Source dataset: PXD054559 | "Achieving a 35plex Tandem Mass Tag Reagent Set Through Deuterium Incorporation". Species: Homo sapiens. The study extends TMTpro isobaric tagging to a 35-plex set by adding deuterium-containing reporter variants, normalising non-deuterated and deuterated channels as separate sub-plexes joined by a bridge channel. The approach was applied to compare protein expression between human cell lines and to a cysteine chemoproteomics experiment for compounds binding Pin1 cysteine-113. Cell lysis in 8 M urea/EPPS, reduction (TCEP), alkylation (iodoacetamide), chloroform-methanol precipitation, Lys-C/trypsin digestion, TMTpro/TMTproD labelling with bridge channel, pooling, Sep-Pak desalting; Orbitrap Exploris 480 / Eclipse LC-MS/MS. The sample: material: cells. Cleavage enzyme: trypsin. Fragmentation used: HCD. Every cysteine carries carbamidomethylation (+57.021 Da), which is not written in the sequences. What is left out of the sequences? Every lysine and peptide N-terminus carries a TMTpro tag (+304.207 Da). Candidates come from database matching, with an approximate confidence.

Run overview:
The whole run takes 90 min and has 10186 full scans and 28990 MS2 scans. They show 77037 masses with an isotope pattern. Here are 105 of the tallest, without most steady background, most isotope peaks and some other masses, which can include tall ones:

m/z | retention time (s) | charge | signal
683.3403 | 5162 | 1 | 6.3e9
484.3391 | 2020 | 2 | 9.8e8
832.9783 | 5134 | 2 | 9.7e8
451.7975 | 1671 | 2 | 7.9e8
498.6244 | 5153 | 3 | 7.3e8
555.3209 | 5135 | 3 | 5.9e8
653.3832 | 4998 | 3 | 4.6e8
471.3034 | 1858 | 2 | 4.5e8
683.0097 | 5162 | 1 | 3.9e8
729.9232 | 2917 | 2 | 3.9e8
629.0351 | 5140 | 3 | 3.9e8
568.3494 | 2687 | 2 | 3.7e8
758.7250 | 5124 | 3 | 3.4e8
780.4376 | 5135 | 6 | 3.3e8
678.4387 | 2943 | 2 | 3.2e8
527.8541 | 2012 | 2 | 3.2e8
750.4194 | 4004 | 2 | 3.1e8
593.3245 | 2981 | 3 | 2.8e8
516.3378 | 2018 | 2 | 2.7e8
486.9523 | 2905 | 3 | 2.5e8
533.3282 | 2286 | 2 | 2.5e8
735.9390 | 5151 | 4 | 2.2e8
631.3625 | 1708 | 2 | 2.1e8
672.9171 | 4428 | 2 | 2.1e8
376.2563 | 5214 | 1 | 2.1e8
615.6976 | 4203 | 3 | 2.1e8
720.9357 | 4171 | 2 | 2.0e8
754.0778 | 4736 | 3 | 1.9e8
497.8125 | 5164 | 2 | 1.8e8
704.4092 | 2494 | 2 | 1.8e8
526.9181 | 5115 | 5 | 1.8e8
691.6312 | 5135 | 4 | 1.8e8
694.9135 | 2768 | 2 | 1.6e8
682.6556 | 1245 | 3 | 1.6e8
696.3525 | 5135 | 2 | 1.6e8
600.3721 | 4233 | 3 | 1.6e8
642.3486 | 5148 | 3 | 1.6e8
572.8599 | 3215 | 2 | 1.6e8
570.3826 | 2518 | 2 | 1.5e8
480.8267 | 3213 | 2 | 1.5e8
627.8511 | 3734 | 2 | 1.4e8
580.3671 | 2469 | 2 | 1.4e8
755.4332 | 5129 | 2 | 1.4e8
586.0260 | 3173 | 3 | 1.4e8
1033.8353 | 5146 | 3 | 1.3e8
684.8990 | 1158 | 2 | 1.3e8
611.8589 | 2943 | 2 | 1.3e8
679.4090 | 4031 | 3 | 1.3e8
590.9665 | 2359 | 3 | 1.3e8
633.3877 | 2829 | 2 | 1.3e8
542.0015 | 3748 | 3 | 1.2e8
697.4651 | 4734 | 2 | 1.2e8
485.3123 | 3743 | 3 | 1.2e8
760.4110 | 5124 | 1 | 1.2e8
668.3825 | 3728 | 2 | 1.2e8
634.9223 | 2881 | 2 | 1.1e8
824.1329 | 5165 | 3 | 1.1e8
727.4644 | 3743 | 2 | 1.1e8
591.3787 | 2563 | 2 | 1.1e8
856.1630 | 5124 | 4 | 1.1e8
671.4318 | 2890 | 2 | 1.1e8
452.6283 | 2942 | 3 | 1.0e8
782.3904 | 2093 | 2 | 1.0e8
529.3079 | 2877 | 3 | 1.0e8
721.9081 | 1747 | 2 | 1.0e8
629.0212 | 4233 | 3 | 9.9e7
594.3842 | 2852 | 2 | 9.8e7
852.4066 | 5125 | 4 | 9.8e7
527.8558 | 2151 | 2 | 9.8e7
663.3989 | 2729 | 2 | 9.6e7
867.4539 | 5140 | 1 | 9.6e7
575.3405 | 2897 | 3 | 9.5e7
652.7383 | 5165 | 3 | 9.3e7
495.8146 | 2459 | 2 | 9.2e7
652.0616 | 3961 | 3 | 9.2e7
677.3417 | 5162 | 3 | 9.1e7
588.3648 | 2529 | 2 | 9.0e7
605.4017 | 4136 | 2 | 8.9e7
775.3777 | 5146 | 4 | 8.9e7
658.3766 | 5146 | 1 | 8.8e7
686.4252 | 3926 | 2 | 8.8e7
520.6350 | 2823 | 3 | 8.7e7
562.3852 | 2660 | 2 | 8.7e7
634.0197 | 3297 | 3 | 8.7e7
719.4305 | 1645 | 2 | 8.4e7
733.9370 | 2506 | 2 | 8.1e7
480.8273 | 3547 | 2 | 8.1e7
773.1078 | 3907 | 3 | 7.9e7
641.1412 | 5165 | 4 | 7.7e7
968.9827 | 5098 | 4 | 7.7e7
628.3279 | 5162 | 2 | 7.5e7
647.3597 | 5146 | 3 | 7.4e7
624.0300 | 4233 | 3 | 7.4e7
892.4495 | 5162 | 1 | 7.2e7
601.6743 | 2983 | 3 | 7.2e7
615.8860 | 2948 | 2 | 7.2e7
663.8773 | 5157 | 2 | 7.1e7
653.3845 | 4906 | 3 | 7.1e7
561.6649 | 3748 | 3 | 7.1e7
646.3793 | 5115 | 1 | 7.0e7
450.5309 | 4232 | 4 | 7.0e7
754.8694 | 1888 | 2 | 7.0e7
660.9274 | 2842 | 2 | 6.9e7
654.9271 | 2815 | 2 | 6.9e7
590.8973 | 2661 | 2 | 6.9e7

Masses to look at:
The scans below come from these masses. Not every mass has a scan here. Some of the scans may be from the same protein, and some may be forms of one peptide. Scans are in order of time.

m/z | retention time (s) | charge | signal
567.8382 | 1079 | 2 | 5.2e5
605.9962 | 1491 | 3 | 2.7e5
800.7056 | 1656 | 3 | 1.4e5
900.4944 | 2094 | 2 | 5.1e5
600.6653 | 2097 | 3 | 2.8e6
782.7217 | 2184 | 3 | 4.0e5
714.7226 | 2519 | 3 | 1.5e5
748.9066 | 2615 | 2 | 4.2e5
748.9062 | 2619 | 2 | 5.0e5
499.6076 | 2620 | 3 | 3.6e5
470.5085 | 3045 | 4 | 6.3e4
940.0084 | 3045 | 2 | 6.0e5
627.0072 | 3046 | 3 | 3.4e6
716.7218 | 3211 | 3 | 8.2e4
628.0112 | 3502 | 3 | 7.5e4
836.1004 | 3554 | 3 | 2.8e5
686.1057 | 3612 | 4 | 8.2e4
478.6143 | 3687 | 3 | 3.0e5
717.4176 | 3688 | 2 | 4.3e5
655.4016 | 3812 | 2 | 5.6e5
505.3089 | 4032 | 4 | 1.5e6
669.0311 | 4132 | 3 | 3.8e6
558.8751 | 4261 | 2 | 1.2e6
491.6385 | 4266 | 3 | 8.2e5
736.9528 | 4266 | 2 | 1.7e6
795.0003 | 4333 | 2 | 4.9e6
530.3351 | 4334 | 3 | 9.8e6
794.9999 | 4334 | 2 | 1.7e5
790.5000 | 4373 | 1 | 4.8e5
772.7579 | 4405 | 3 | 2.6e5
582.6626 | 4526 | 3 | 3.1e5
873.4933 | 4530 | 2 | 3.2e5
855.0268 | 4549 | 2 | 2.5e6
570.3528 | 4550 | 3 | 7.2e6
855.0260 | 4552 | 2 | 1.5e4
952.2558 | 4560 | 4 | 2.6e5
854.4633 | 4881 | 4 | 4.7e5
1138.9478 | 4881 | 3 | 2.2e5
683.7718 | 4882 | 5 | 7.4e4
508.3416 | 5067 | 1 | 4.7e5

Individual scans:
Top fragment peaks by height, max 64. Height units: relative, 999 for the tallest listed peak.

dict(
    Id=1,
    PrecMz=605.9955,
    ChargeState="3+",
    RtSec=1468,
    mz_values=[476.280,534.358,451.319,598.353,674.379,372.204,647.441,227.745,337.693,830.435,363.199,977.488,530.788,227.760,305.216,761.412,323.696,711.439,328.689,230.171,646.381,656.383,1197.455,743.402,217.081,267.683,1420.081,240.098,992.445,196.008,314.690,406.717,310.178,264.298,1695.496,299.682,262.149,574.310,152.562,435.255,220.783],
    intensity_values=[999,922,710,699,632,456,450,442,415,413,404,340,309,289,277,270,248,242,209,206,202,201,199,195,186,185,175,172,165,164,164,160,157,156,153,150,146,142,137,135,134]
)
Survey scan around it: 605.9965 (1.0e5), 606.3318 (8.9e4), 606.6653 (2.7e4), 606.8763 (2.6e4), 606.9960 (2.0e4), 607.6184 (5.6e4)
Fragment assignments:
y1	451.319
y2	598.353
y2^2	299.682
y3	711.439
b3	476.280
b5	674.379
b6	761.412
b8	977.488
y2-CH4SO	534.358
y2-CH4SO^2	267.683
y3-CH4SO	647.441
b6-H2O	743.402
b7-H2O	830.435
a5	646.381
whole tag	305.216
Putative IDs:
* GGGPTSSEQIM[+15.9949]K (prob. 99%)
From: Apoptosis regulator BAX (BAX, Q07812)

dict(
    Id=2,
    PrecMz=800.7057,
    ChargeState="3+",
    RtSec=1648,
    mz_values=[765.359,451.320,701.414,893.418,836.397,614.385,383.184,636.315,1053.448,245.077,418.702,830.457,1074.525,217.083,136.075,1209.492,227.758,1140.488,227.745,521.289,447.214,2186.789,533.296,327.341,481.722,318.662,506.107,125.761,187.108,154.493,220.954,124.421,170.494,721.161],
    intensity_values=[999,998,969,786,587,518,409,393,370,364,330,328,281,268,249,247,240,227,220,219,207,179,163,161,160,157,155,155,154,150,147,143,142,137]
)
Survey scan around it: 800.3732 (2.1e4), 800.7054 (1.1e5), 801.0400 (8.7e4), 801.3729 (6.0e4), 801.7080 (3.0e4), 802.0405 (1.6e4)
Fragment assignments:
y1	451.320
y2	614.385
y3	701.414
y4	830.457
y6	1074.525
b2	521.289
b3	636.315
b4	765.359
b5	836.397
b6	893.418
b7	1053.448
b8	1140.488
b9-H2O	1209.492
int SV	187.108
int ES	217.083
int ED	245.077
imm. Y	136.075
Putative IDs:
* SEDEAGCSSVDEESYK (prob. 99%)
From: Arginine/serine-rich coiled-coil protein 2 (RSRC2, Q7L4I2)

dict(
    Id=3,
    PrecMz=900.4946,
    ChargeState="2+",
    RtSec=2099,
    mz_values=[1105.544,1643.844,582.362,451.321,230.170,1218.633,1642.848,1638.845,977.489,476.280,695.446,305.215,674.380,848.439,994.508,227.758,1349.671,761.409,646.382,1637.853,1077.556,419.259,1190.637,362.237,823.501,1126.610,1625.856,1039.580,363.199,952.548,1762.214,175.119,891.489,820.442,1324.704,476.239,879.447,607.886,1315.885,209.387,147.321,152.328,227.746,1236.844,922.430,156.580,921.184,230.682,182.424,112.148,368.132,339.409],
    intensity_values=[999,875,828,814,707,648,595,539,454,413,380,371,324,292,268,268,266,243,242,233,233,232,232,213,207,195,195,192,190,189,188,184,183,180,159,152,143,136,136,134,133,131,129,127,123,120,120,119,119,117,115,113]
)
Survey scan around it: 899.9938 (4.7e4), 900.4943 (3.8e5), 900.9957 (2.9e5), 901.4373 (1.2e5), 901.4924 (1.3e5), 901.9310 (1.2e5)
Relative to scan 1, the neutral mass is about 15.99 Da lighter. Shared peaks include scan 1's b3, b5, b6, b8 and y1. Shifted by that mass: that scan's y2 to 582.362, y3 to 695.446.
Fragment assignments:
y1	451.321
y2	582.362
y3	695.446
y4	823.501
y5	952.548
y6	1039.580
y7	1126.610
y9	1324.704
b1	362.237
b2	419.259
b3	476.280
b5	674.380
b6	761.409
b7	848.439
b8	977.489
b9	1105.544
b10	1218.633
b11	1349.671
a5	646.382
a9	1077.556
a10	1190.637
precursor-H2O^2	891.489
whole tag	305.215
Putative IDs:
* GGGPTSSEQIMK (prob. 99%)
From: Apoptosis regulator BAX (BAX, Q07812)

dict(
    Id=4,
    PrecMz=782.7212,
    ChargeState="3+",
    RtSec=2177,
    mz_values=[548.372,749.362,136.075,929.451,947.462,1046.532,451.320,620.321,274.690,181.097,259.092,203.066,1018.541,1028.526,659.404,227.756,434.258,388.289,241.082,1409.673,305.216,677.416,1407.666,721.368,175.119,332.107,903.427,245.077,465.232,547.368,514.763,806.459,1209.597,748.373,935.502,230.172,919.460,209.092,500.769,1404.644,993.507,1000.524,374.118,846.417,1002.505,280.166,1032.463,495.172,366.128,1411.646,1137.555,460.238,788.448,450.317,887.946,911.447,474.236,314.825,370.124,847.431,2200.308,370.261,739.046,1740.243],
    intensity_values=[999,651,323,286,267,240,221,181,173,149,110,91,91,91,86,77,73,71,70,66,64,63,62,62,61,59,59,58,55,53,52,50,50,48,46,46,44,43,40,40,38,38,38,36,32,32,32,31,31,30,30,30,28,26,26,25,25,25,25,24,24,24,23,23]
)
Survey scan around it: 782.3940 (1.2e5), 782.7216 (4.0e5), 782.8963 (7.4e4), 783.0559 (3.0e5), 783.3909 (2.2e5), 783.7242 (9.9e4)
Fragment assignments:
y1	451.320
y2	548.372
y2^2	274.690
y3	677.416
y4	806.459
y5	935.502
y7	1137.555
b1	434.258
b3	620.321
b4	749.362
b5	846.417
b6	947.462
b7	1046.532
b8	1209.597
b10	1411.646
y3-H2O	659.404
y4-H2O	788.448
b6-H2O	929.451
b7-H2O	1028.526
a4	721.368
a7	1018.541
int SD	203.066
int EE-H2O	241.082
int DE	245.077
int EE	259.092
int SDE	332.107
int YSD	366.128
int DEE	374.118
int YSDE	495.172
imm. Y	136.075
whole tag	305.216
Putative IDs:
* EGEEPTVYSDEEEPK (prob. 99%)
From: Membrane-associated progesterone receptor component 1 (PGRMC1, O00264)

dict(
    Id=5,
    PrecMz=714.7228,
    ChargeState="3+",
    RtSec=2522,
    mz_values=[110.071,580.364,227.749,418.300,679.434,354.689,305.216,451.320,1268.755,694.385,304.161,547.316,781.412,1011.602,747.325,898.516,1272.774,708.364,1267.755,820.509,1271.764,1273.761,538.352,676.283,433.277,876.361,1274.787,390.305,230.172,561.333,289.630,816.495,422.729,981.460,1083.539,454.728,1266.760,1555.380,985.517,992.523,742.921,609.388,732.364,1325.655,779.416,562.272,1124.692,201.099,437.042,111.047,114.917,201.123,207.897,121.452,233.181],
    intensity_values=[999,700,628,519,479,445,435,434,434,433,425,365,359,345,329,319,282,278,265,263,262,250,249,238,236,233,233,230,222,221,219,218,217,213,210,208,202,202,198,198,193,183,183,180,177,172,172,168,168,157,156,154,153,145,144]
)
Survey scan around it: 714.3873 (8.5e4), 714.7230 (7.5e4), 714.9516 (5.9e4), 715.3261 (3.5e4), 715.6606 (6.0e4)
Fragment assignments:
y1	451.320
y2	580.364
y3	679.434
y4	816.495
b1	433.277
b2	547.316
b3	694.385
b4	781.412
b7	1083.539
b9	1325.655
imm. H	110.071
whole tag	305.216
Putative IDs:
* QNFSSQSLEHVEK as its M+1 isotope (prob. 99%)
From: DNA excision repair protein ERCC-6-like (ERCC6L, Q2NKX8)

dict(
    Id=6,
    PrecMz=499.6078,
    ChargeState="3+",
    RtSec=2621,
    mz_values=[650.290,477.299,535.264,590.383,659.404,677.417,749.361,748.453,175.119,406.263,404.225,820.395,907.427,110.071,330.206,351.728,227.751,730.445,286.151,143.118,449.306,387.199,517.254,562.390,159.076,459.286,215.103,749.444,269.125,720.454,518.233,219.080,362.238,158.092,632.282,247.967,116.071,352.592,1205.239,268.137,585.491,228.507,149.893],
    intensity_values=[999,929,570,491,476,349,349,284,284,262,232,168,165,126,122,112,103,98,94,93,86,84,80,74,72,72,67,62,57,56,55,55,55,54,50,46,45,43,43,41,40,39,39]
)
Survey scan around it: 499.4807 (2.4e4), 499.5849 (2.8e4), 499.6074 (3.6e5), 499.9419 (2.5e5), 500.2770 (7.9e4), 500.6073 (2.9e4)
Fragment assignments:
y1	175.119
y3	404.225
y4	535.264
y4^2	268.137
y5	650.290
y6	749.361
y7	820.395
y8	907.427
b1	406.263
b2	477.299
b3	590.383
b4	677.417
b5	748.453
y1-NH3	158.092
y2-NH3	286.151
y3-NH3	387.199
y4-H2O	517.254
y4-NH3	518.233
y5-H2O	632.282
b2-H2O	459.286
b4-H2O	659.404
b5-H2O	730.445
a2	449.306
a3	562.390
a5	720.454
int SA	159.076
int VD	215.103
Putative IDs:
* TALSAVDMTQR (prob. 99%)
From: DNA-directed RNA polymerase I subunit RPA1 (POLR1A, O95602)

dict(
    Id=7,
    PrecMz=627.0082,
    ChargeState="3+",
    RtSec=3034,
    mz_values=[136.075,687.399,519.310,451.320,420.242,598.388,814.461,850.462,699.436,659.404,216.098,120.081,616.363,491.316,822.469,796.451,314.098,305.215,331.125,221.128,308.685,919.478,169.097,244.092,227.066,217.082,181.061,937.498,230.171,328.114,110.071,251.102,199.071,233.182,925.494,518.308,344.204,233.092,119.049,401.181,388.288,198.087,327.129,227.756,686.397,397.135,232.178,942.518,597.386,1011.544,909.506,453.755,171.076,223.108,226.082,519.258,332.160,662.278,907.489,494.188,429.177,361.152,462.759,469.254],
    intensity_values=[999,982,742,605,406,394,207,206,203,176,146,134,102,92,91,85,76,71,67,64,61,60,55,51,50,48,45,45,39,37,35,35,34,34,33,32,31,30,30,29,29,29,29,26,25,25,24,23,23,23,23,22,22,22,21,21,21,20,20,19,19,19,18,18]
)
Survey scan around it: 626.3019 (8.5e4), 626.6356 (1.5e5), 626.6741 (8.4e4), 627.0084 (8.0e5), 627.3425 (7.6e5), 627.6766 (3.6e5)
Fragment assignments:
y1	451.320
y2	598.388
y3	699.436
y4	814.461
y5	942.518
b1	420.242
b2	519.310
b3	616.363
b4	687.399
b5	850.462
b6	937.498
y4-H2O	796.451
y5-NH3	925.494
y5-H2O^2	462.759
y6-H2O	1011.544
b6-H2O	919.478
a2	491.316
a4	659.404
a5	822.469
a6	909.506
int PA	169.097
int SQ-H2O	198.087
int DT-H2O	199.071
int SQ	216.098
int DT	217.082
int YS-CO	223.108
int YS-H2O	233.092
int QD	244.092
int YS	251.102
int SQD	331.125
int PAY	332.160
int YSQD	494.188
int PAYSQD	662.278
imm. F	120.081
imm. Y	136.075
whole tag	305.215
Putative IDs:
* DVPAYSQDTFK (prob. 99%)
From: Dolichyl-diphosphooligosaccharide--protein glycosyltransferase subunit 1 (RPN1, P04843)

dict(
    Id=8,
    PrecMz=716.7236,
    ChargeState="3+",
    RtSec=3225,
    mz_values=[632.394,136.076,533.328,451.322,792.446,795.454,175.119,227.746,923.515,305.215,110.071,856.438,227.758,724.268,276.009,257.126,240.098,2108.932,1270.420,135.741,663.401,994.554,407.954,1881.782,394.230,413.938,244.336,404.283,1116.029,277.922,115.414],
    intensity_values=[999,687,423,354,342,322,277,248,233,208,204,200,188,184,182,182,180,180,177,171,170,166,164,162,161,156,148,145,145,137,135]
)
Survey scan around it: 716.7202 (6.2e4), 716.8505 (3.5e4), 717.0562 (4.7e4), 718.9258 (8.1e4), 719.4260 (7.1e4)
Fragment assignments:
y1	451.322
y4	856.438
b1	404.283
b2	533.328
b3	632.394
b4	795.454
b5	923.515
y3-CH4SO	663.401
y4-CH4SO	792.446
int QQ	257.126
imm. Y	136.076
whole tag	305.215
Putative IDs:
* VEVYQQQIEM[+15.9949]EK (prob. 99%)
From: Microtubule-actin cross-linking factor 1, isoforms 1/2/3/4/5 (MACF1, Q9UPN3)

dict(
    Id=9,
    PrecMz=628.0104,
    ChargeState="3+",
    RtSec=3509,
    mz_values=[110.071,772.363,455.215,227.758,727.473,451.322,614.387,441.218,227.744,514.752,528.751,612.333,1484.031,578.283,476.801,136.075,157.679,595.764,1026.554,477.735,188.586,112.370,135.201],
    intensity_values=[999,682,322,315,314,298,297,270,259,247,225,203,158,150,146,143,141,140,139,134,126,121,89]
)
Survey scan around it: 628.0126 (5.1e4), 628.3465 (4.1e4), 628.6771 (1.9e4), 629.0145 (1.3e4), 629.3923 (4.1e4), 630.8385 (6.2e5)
Fragment assignments:
y1	451.322
y2	614.387
y3	727.473
b3	612.333
b4	772.363
b5^2	455.215
b6^2	528.751
b7^2	578.283
imm. H	110.071
imm. Y	136.075
Putative IDs:
* GSYCHFVLYK (prob. 99%)
From: Pseudouridylate synthase 7 homolog (PUS7, Q96PZ0)

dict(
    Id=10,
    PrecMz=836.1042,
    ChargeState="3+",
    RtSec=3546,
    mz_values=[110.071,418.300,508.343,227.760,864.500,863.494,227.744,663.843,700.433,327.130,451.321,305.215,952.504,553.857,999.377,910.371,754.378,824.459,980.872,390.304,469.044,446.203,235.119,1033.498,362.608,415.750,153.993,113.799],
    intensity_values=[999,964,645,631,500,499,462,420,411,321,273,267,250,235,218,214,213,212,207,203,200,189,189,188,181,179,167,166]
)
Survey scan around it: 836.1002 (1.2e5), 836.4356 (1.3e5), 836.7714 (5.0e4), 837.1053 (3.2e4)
Fragment assignments:
y1	451.321
y2	508.343
y5	952.504
b1	418.300
b4	700.433
b5	863.494
b9^2	663.843
a1	390.304
int HP	235.119
int PND	327.130
int PQGY	446.203
imm. H	110.071
whole tag	305.215
b5+i	864.500
Putative IDs:
* LPQGYHPNDVEEEWGK (prob. 90%)
From: Microtubule-actin cross-linking factor 1, isoforms 1/2/3/4/5 (MACF1, Q9UPN3)

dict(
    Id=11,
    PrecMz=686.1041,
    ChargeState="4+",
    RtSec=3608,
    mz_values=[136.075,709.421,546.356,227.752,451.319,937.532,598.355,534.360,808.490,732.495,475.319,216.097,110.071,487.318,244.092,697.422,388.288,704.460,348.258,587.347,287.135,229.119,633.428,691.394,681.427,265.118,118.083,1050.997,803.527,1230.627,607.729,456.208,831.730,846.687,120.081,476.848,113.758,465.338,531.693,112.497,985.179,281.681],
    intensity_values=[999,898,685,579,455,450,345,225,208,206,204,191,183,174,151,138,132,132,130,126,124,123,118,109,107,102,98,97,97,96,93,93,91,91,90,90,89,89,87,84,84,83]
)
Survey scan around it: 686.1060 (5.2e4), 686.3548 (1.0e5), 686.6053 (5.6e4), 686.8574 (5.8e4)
Fragment assignments:
y1	451.319
y2	598.355
y3	697.422
b2	475.319
b3	546.356
b4	709.421
b5	808.490
b6	937.532
y2-CH4SO	534.360
y3-CH4SO	633.428
y4-CH4SO	704.460
a4	681.427
int SQ	216.097
int VE	229.119
int EN	244.092
int SQA	287.135
imm. Y	136.075
Putative IDs:
* GLAYVEYENESQASQAVM[+15.9949]K (prob. 90%)
From: Spliceosome associated factor 3, U4/U6 recycling protein (SART3, Q15020)

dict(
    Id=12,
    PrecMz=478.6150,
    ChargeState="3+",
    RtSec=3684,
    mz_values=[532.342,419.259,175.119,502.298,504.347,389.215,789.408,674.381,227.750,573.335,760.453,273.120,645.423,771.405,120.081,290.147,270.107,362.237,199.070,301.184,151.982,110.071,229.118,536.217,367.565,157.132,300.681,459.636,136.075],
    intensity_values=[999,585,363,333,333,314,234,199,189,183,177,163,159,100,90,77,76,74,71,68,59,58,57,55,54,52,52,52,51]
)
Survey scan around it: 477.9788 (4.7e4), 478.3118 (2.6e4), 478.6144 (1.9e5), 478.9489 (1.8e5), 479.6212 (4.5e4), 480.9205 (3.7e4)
Fragment assignments:
y1	175.119
y2	290.147
y3	389.215
y4	502.298
y5	573.335
y6	674.381
y7	789.408
b1	362.237
b2	419.259
b3	532.342
b4	645.423
b5	760.453
y2-NH3	273.120
y7-H2O	771.405
a3	504.347
int LD	229.118
Putative IDs:
* GGILDTAIVDR (prob. 99%)
From: Proteasomal ATPase-associated factor 1 (PAAF1, Q9BRP4)

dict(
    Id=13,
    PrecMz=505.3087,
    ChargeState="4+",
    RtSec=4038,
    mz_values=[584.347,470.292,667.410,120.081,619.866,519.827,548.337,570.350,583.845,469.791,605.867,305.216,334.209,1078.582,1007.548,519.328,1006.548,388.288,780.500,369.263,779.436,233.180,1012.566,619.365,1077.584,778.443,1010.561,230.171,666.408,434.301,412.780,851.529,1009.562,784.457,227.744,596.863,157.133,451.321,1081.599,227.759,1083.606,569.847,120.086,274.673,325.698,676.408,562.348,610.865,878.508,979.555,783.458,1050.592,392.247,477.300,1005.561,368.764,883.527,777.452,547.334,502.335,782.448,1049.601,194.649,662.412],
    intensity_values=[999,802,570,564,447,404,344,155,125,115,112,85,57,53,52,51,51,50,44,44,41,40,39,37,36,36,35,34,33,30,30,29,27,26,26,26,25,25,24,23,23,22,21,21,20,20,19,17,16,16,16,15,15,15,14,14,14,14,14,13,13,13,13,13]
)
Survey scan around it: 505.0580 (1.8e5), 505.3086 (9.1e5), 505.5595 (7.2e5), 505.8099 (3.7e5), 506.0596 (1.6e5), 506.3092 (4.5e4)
Fragment assignments:
y1	451.321
y3	667.410
y3^2	334.209
y4	780.500
y5	851.529
b1^2	369.263
b2^2	412.780
b3^2	470.292
b4^2	519.827
b5^2	584.347
b6^2	619.866
b7^2	676.408
b9^2	784.457
y2-H2O	502.335
y3-NH3^2	325.698
b6-H2O^2	610.865
imm. F	120.081
whole tag	305.216
Putative IDs:
* KSDVEAIFS[-18.0106]K (prob. 90%)
From: Heterogeneous nuclear ribonucleoproteins C1/C2 (HNRNPC, P07910) (or a close relative)

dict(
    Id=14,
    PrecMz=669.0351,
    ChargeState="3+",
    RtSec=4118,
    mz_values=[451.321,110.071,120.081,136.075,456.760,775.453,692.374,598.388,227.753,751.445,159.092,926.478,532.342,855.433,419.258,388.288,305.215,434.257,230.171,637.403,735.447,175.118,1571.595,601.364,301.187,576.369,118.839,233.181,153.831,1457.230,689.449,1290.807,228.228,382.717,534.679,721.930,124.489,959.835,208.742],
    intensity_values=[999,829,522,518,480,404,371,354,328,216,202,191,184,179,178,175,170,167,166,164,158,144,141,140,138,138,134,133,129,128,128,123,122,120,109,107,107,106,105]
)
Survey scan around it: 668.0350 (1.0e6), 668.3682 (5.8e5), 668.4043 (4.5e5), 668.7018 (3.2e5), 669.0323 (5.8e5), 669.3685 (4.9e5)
Fragment assignments:
y1	451.321
y2	637.403
y3	751.445
b1	419.258
b2	532.342
b3	692.374
b4	855.433
b5	926.478
imm. Y	136.075
imm. W	159.092
whole tag	305.215
Putative IDs:
* NLCYANTINWK (prob. 99%)
From: Epidermal growth factor receptor (EGFR, P00533)

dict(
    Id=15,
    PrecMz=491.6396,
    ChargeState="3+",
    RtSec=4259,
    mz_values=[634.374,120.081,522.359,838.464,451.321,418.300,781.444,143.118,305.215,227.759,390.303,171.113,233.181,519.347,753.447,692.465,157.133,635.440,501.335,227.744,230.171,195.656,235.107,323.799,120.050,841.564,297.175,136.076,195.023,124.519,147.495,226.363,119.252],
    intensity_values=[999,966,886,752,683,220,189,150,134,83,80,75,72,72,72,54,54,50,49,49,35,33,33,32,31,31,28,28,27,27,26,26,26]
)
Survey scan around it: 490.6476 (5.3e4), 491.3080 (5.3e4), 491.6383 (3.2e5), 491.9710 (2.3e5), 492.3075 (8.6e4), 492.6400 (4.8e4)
Fragment assignments:
y1	451.321
y2	522.359
y3	635.440
y4	692.465
b1	418.300
b2	519.347
b3	634.374
b4	781.444
b5	838.464
b2-H2O	501.335
a1	390.303
a4	753.447
int GL-CO	143.118
int GL	171.113
imm. F	120.081
whole tag	305.215
Putative IDs:
* ITDFGLAK (prob. 99%)
From: Epidermal growth factor receptor (EGFR, P00533)

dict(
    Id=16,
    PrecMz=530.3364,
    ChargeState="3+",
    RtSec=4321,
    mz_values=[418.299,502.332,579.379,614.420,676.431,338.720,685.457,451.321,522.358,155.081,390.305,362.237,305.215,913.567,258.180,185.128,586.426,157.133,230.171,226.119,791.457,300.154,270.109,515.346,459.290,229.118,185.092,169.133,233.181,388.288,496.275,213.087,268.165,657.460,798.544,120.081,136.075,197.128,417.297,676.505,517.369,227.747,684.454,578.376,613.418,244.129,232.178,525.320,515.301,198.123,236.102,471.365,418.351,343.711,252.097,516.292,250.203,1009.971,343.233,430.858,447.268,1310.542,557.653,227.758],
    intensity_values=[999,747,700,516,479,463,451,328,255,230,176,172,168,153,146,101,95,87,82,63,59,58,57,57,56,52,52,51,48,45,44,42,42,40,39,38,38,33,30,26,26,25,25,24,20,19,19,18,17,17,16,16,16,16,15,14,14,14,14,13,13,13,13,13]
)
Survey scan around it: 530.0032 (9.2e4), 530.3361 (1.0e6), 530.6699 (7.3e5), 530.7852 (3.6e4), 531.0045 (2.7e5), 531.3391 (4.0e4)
Fragment assignments:
y1	451.321
y2	522.358
y3	579.379
y4	676.431
y4^2	338.720
y5	791.457
b1	418.299
b3	614.420
b4	685.457
b5	798.544
b6	913.567
a1	390.305
a3	586.426
a4	657.460
int PG	155.081
int AL-CO	157.133
int PV-CO	169.133
int DP-CO	185.092
int AL	185.128
int PV	197.128
int DP	213.087
int PGA	226.119
int LD	229.118
int PVA	268.165
int DPG	270.109
int ALD	300.154
int PVALD	496.275
whole tag	305.215
Putative IDs:
* LPVALDPGAK (prob. 99%)
From: Dolichyl-diphosphooligosaccharide--protein glycosyltransferase subunit 1 (RPN1, P04843)

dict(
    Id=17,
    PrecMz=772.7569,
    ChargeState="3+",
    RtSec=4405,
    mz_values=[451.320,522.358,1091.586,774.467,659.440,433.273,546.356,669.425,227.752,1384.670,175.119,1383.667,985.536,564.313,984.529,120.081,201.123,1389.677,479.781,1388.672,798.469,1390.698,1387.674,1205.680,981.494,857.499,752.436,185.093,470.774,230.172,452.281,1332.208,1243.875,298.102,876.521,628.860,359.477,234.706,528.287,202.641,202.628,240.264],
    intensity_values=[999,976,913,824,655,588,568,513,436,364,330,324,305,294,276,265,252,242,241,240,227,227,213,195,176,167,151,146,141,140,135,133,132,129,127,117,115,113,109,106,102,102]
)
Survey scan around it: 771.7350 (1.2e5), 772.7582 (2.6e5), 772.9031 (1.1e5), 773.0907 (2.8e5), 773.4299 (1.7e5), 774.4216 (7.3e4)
Fragment assignments:
y1	451.320
y2	522.358
y3	669.425
y4	798.469
y6	984.529
b1	433.273
b2	546.356
b3	659.440
b4	774.467
b7	1091.586
b5-H2O	857.499
imm. F	120.081
y6+i	985.536
Putative IDs:
* QLLDTTDIQGEEFAK (prob. 99%)
From: Receptor-interacting serine/threonine-protein kinase 2 (RIPK2, O43353)

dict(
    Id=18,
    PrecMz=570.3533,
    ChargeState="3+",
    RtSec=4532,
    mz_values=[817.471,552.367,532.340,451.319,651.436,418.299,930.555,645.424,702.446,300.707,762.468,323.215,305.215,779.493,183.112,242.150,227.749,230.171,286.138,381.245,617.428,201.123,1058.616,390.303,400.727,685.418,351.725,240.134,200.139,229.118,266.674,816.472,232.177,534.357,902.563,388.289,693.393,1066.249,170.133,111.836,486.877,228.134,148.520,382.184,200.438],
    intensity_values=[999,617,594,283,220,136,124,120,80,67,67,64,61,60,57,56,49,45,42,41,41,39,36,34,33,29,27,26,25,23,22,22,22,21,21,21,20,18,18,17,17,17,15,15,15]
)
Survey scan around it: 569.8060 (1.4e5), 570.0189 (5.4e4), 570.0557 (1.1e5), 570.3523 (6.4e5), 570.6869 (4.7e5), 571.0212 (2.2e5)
Fragment assignments:
y1	451.319
y2	552.367
y3	651.436
y4	779.493
b1	418.299
b2	532.340
b3	645.424
b4	702.446
b5	817.471
b6	930.555
b7	1058.616
y2-H2O	534.357
y4-NH3	762.468
y4-H2O^2	381.245
b4-NH3	685.418
a1	390.303
a3	617.428
a6	902.563
int VT-H2O	183.112
int NI-CO	200.139
int VT	201.123
int NI	228.134
int DL	229.118
int LQ	242.150
int IGD	286.138
whole tag	305.215
Putative IDs:
* LNIGDLQVTK (prob. 99%)
From: 26S proteasome non-ATPase regulatory subunit 13 (PSMD13, Q9UNM6)

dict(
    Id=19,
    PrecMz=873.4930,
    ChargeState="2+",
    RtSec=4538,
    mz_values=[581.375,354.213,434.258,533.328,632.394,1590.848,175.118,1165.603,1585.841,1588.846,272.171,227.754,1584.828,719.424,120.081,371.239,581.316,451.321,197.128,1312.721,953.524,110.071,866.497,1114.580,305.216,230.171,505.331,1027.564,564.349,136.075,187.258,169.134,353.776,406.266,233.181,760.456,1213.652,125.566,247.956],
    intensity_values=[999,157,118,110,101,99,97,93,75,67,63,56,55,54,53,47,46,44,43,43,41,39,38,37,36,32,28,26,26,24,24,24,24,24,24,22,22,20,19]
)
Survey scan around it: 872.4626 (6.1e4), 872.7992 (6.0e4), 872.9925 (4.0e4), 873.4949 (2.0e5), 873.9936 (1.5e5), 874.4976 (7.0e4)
Fragment assignments:
y1	175.118
y3	371.239
y5	581.375
y9	1027.564
y10	1114.580
y11	1213.652
y12	1312.721
b1	434.258
b2	533.328
b3	632.394
b4	719.424
b5	866.497
b6	953.524
b8	1165.603
y3-NH3	354.213
y5-NH3	564.349
a1	406.266
a2	505.331
int PV-CO	169.134
int PV	197.128
imm. F	120.081
whole tag	305.216
Putative IDs:
* EVVSFSPDPLPVR (prob. 99%)
From: Cytosolic endo-beta-N-acetylglucosaminidase (ENGASE, Q8NFI3)

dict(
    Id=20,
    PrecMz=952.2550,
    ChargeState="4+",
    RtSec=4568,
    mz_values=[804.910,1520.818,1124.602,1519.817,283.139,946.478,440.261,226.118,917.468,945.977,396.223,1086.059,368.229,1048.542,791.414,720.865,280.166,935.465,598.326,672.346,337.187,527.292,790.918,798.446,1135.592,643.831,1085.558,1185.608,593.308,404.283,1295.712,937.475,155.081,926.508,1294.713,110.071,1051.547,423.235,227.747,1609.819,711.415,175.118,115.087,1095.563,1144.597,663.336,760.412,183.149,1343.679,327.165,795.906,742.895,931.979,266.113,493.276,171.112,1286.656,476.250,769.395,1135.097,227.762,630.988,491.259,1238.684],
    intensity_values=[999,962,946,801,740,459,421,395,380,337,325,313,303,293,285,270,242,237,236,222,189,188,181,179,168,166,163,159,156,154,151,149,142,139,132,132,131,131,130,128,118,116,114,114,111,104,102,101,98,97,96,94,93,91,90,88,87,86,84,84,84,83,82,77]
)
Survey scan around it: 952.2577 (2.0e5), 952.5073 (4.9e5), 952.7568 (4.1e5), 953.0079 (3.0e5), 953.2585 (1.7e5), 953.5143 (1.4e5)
Fragment assignments:
y1	175.118
y4	440.261
y5	527.292
y6	598.326
y7	711.415
y8	798.446
y9	926.508
y11	1124.602
y13	1294.713
y15	1519.817
y15^2	760.412
b1	404.283
b6	935.465
b7	1048.542
b8	1185.608
b8^2	593.308
b9	1286.656
b9^2	643.831
b10	1343.679
b10^2	672.346
b11^2	720.865
b12^2	769.395
b13^2	804.910
b15^2	917.468
b16^2	945.977
y4-NH3	423.235
b10-H2O^2	663.336
b13-H2O^2	795.906
b16-NH3^2	937.475
b19-H2O^2	1085.558
b19-NH3^2	1086.059
b20-NH3^2	1135.592
int GP	155.081
int GL	171.112
int PQ	226.118
int PQG	283.139
int PTQ	327.165
int QGPL	396.223
int PPAPQ	491.259
int PQGPL	493.276
imm. H	110.071
b16^2+i	946.478
y13+i	1295.712
y15+i	1520.818
Putative IDs:
* VSGEEELHTGPPAPQGPLSVPQGLPTQSLASPPAR (prob. 99%)
From: Serine/threonine-protein phosphatase 6 regulatory subunit 1 (PPP6R1, Q9UPN7)

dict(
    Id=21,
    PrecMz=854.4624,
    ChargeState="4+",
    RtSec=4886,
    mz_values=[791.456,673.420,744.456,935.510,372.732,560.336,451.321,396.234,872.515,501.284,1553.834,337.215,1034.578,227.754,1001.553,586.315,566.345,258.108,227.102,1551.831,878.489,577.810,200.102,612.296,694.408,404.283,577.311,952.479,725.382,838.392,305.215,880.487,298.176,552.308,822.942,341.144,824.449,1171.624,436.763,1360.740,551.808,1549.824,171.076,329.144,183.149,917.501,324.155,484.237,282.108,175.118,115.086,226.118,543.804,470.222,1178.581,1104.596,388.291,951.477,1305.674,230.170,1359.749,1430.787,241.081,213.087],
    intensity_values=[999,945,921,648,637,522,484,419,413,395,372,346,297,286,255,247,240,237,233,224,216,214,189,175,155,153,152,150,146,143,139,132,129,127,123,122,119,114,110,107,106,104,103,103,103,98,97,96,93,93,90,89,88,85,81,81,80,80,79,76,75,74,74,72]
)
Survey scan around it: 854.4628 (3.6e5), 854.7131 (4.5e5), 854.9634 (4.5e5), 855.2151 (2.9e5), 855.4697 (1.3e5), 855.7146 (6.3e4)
Fragment assignments:
y1	451.321
y2	566.345
y3	694.408
y4	791.456
y4^2	396.234
y5	878.489
y6	935.510
y7	1034.578
b3	560.336
b4	673.420
b5	744.456
b6	872.515
b7	1001.553
b11	1359.749
b12	1430.787
y6-H2O	917.501
y13-NH3^2	822.942
y19-H2O^2	1104.596
b9-H2O	1171.624
int AQ	200.102
int PQ	226.118
int PE	227.102
int QE	258.108
int PLS	298.176
int PEP	324.155
int AQE	329.144
int PQD	341.144
int PLSGE	484.237
int PLSGEQ	612.296
whole tag	305.215
Putative IDs:
* PSALAQETSLGAPEPLSGEQLVGSPQDK (prob. 99%)
From: DNA excision repair protein ERCC-6-like (ERCC6L, Q2NKX8)

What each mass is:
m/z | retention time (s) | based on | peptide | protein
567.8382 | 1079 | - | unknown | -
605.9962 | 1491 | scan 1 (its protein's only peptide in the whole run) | GGGPTSSEQIM[+15.9949]K | BAX (rests on one peptide)
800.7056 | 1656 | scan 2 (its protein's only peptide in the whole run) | SEDEAGCSSVDEESYK | RSRC2 (rests on one peptide)
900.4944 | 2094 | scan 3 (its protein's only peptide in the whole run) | GGGPTSSEQIMK | BAX (rests on one peptide)
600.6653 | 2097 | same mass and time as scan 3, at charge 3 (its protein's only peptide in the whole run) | GGGPTSSEQIMK | BAX (rests on one peptide)
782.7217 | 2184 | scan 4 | EGEEPTVYSDEEEPK | PGRMC1
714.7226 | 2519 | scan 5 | QNFSSQSLEHVEK as its M+1 isotope | ERCC6L
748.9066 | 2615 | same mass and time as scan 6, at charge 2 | TALSAVDMTQR | POLR1A
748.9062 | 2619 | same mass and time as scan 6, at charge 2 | TALSAVDMTQR | POLR1A
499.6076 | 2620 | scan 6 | TALSAVDMTQR | POLR1A
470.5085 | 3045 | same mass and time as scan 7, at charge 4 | DVPAYSQDTFK | RPN1
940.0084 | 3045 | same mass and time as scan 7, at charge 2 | DVPAYSQDTFK | RPN1
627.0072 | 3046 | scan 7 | DVPAYSQDTFK | RPN1
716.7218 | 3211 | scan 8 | VEVYQQQIEM[+15.9949]EK | MACF1
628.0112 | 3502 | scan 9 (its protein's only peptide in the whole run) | GSYCHFVLYK | PUS7 (rests on one peptide)
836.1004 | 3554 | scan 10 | LPQGYHPNDVEEEWGK | MACF1
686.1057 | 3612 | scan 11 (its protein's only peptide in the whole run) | GLAYVEYENESQASQAVM[+15.9949]K | SART3 (rests on one peptide)
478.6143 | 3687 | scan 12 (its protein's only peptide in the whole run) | GGILDTAIVDR | PAAF1 (rests on one peptide)
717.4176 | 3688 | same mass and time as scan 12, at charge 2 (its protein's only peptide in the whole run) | GGILDTAIVDR | PAAF1 (rests on one peptide)
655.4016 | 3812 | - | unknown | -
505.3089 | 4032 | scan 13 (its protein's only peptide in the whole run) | KSDVEAIFS[-18.0106]K | HNRNPC (or a close relative) (rests on one peptide)
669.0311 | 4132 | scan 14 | NLCYANTINWK | EGFR
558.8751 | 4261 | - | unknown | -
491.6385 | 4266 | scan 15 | ITDFGLAK | EGFR
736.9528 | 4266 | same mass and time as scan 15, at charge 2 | ITDFGLAK | EGFR
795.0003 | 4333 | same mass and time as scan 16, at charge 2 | LPVALDPGAK | RPN1
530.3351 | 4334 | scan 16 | LPVALDPGAK | RPN1
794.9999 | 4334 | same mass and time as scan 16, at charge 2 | LPVALDPGAK | RPN1
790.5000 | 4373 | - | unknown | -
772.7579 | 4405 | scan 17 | QLLDTTDIQGEEFAK | RIPK2
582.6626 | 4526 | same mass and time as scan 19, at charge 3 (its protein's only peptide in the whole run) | EVVSFSPDPLPVR | ENGASE (rests on one peptide)
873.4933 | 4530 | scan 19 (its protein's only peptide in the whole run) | EVVSFSPDPLPVR | ENGASE (rests on one peptide)
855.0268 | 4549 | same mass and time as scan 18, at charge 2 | LNIGDLQVTK | PSMD13
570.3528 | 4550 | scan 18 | LNIGDLQVTK | PSMD13
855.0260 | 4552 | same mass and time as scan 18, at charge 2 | LNIGDLQVTK | PSMD13
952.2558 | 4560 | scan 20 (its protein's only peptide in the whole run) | VSGEEELHTGPPAPQGPLSVPQGLPTQSLASPPAR | PPP6R1 (rests on one peptide)
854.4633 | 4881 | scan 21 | PSALAQETSLGAPEPLSGEQLVGSPQDK | ERCC6L
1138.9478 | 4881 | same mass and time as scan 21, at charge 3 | PSALAQETSLGAPEPLSGEQLVGSPQDK | ERCC6L
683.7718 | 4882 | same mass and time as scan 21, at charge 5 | PSALAQETSLGAPEPLSGEQLVGSPQDK | ERCC6L
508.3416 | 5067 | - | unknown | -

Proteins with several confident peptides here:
- Scans 5 and 21: 2 peptides of DNA excision repair protein ERCC-6-like (ERCC6L, Q2NKX8). These scans cover residues 965-977 and 1165-1192 of its 1250 residues.
- Scans 7 and 16: 2 peptides of Dolichyl-diphosphooligosaccharide--protein glycosyltransferase subunit 1 (RPN1, P04843). These scans cover residues 117-126 and 205-215 of its 607 residues.
- Scans 8 and 10: 2 peptides of Microtubule-actin cross-linking factor 1, isoforms 1/2/3/4/5 (MACF1, Q9UPN3). These scans cover residues 392-407 and 6161-6172 of its 7388 residues.
- Scans 14 and 15: 2 peptides of Epidermal growth factor receptor (EGFR, P00533). These scans cover residues 468-478 and 853-860 of its 1210 residues.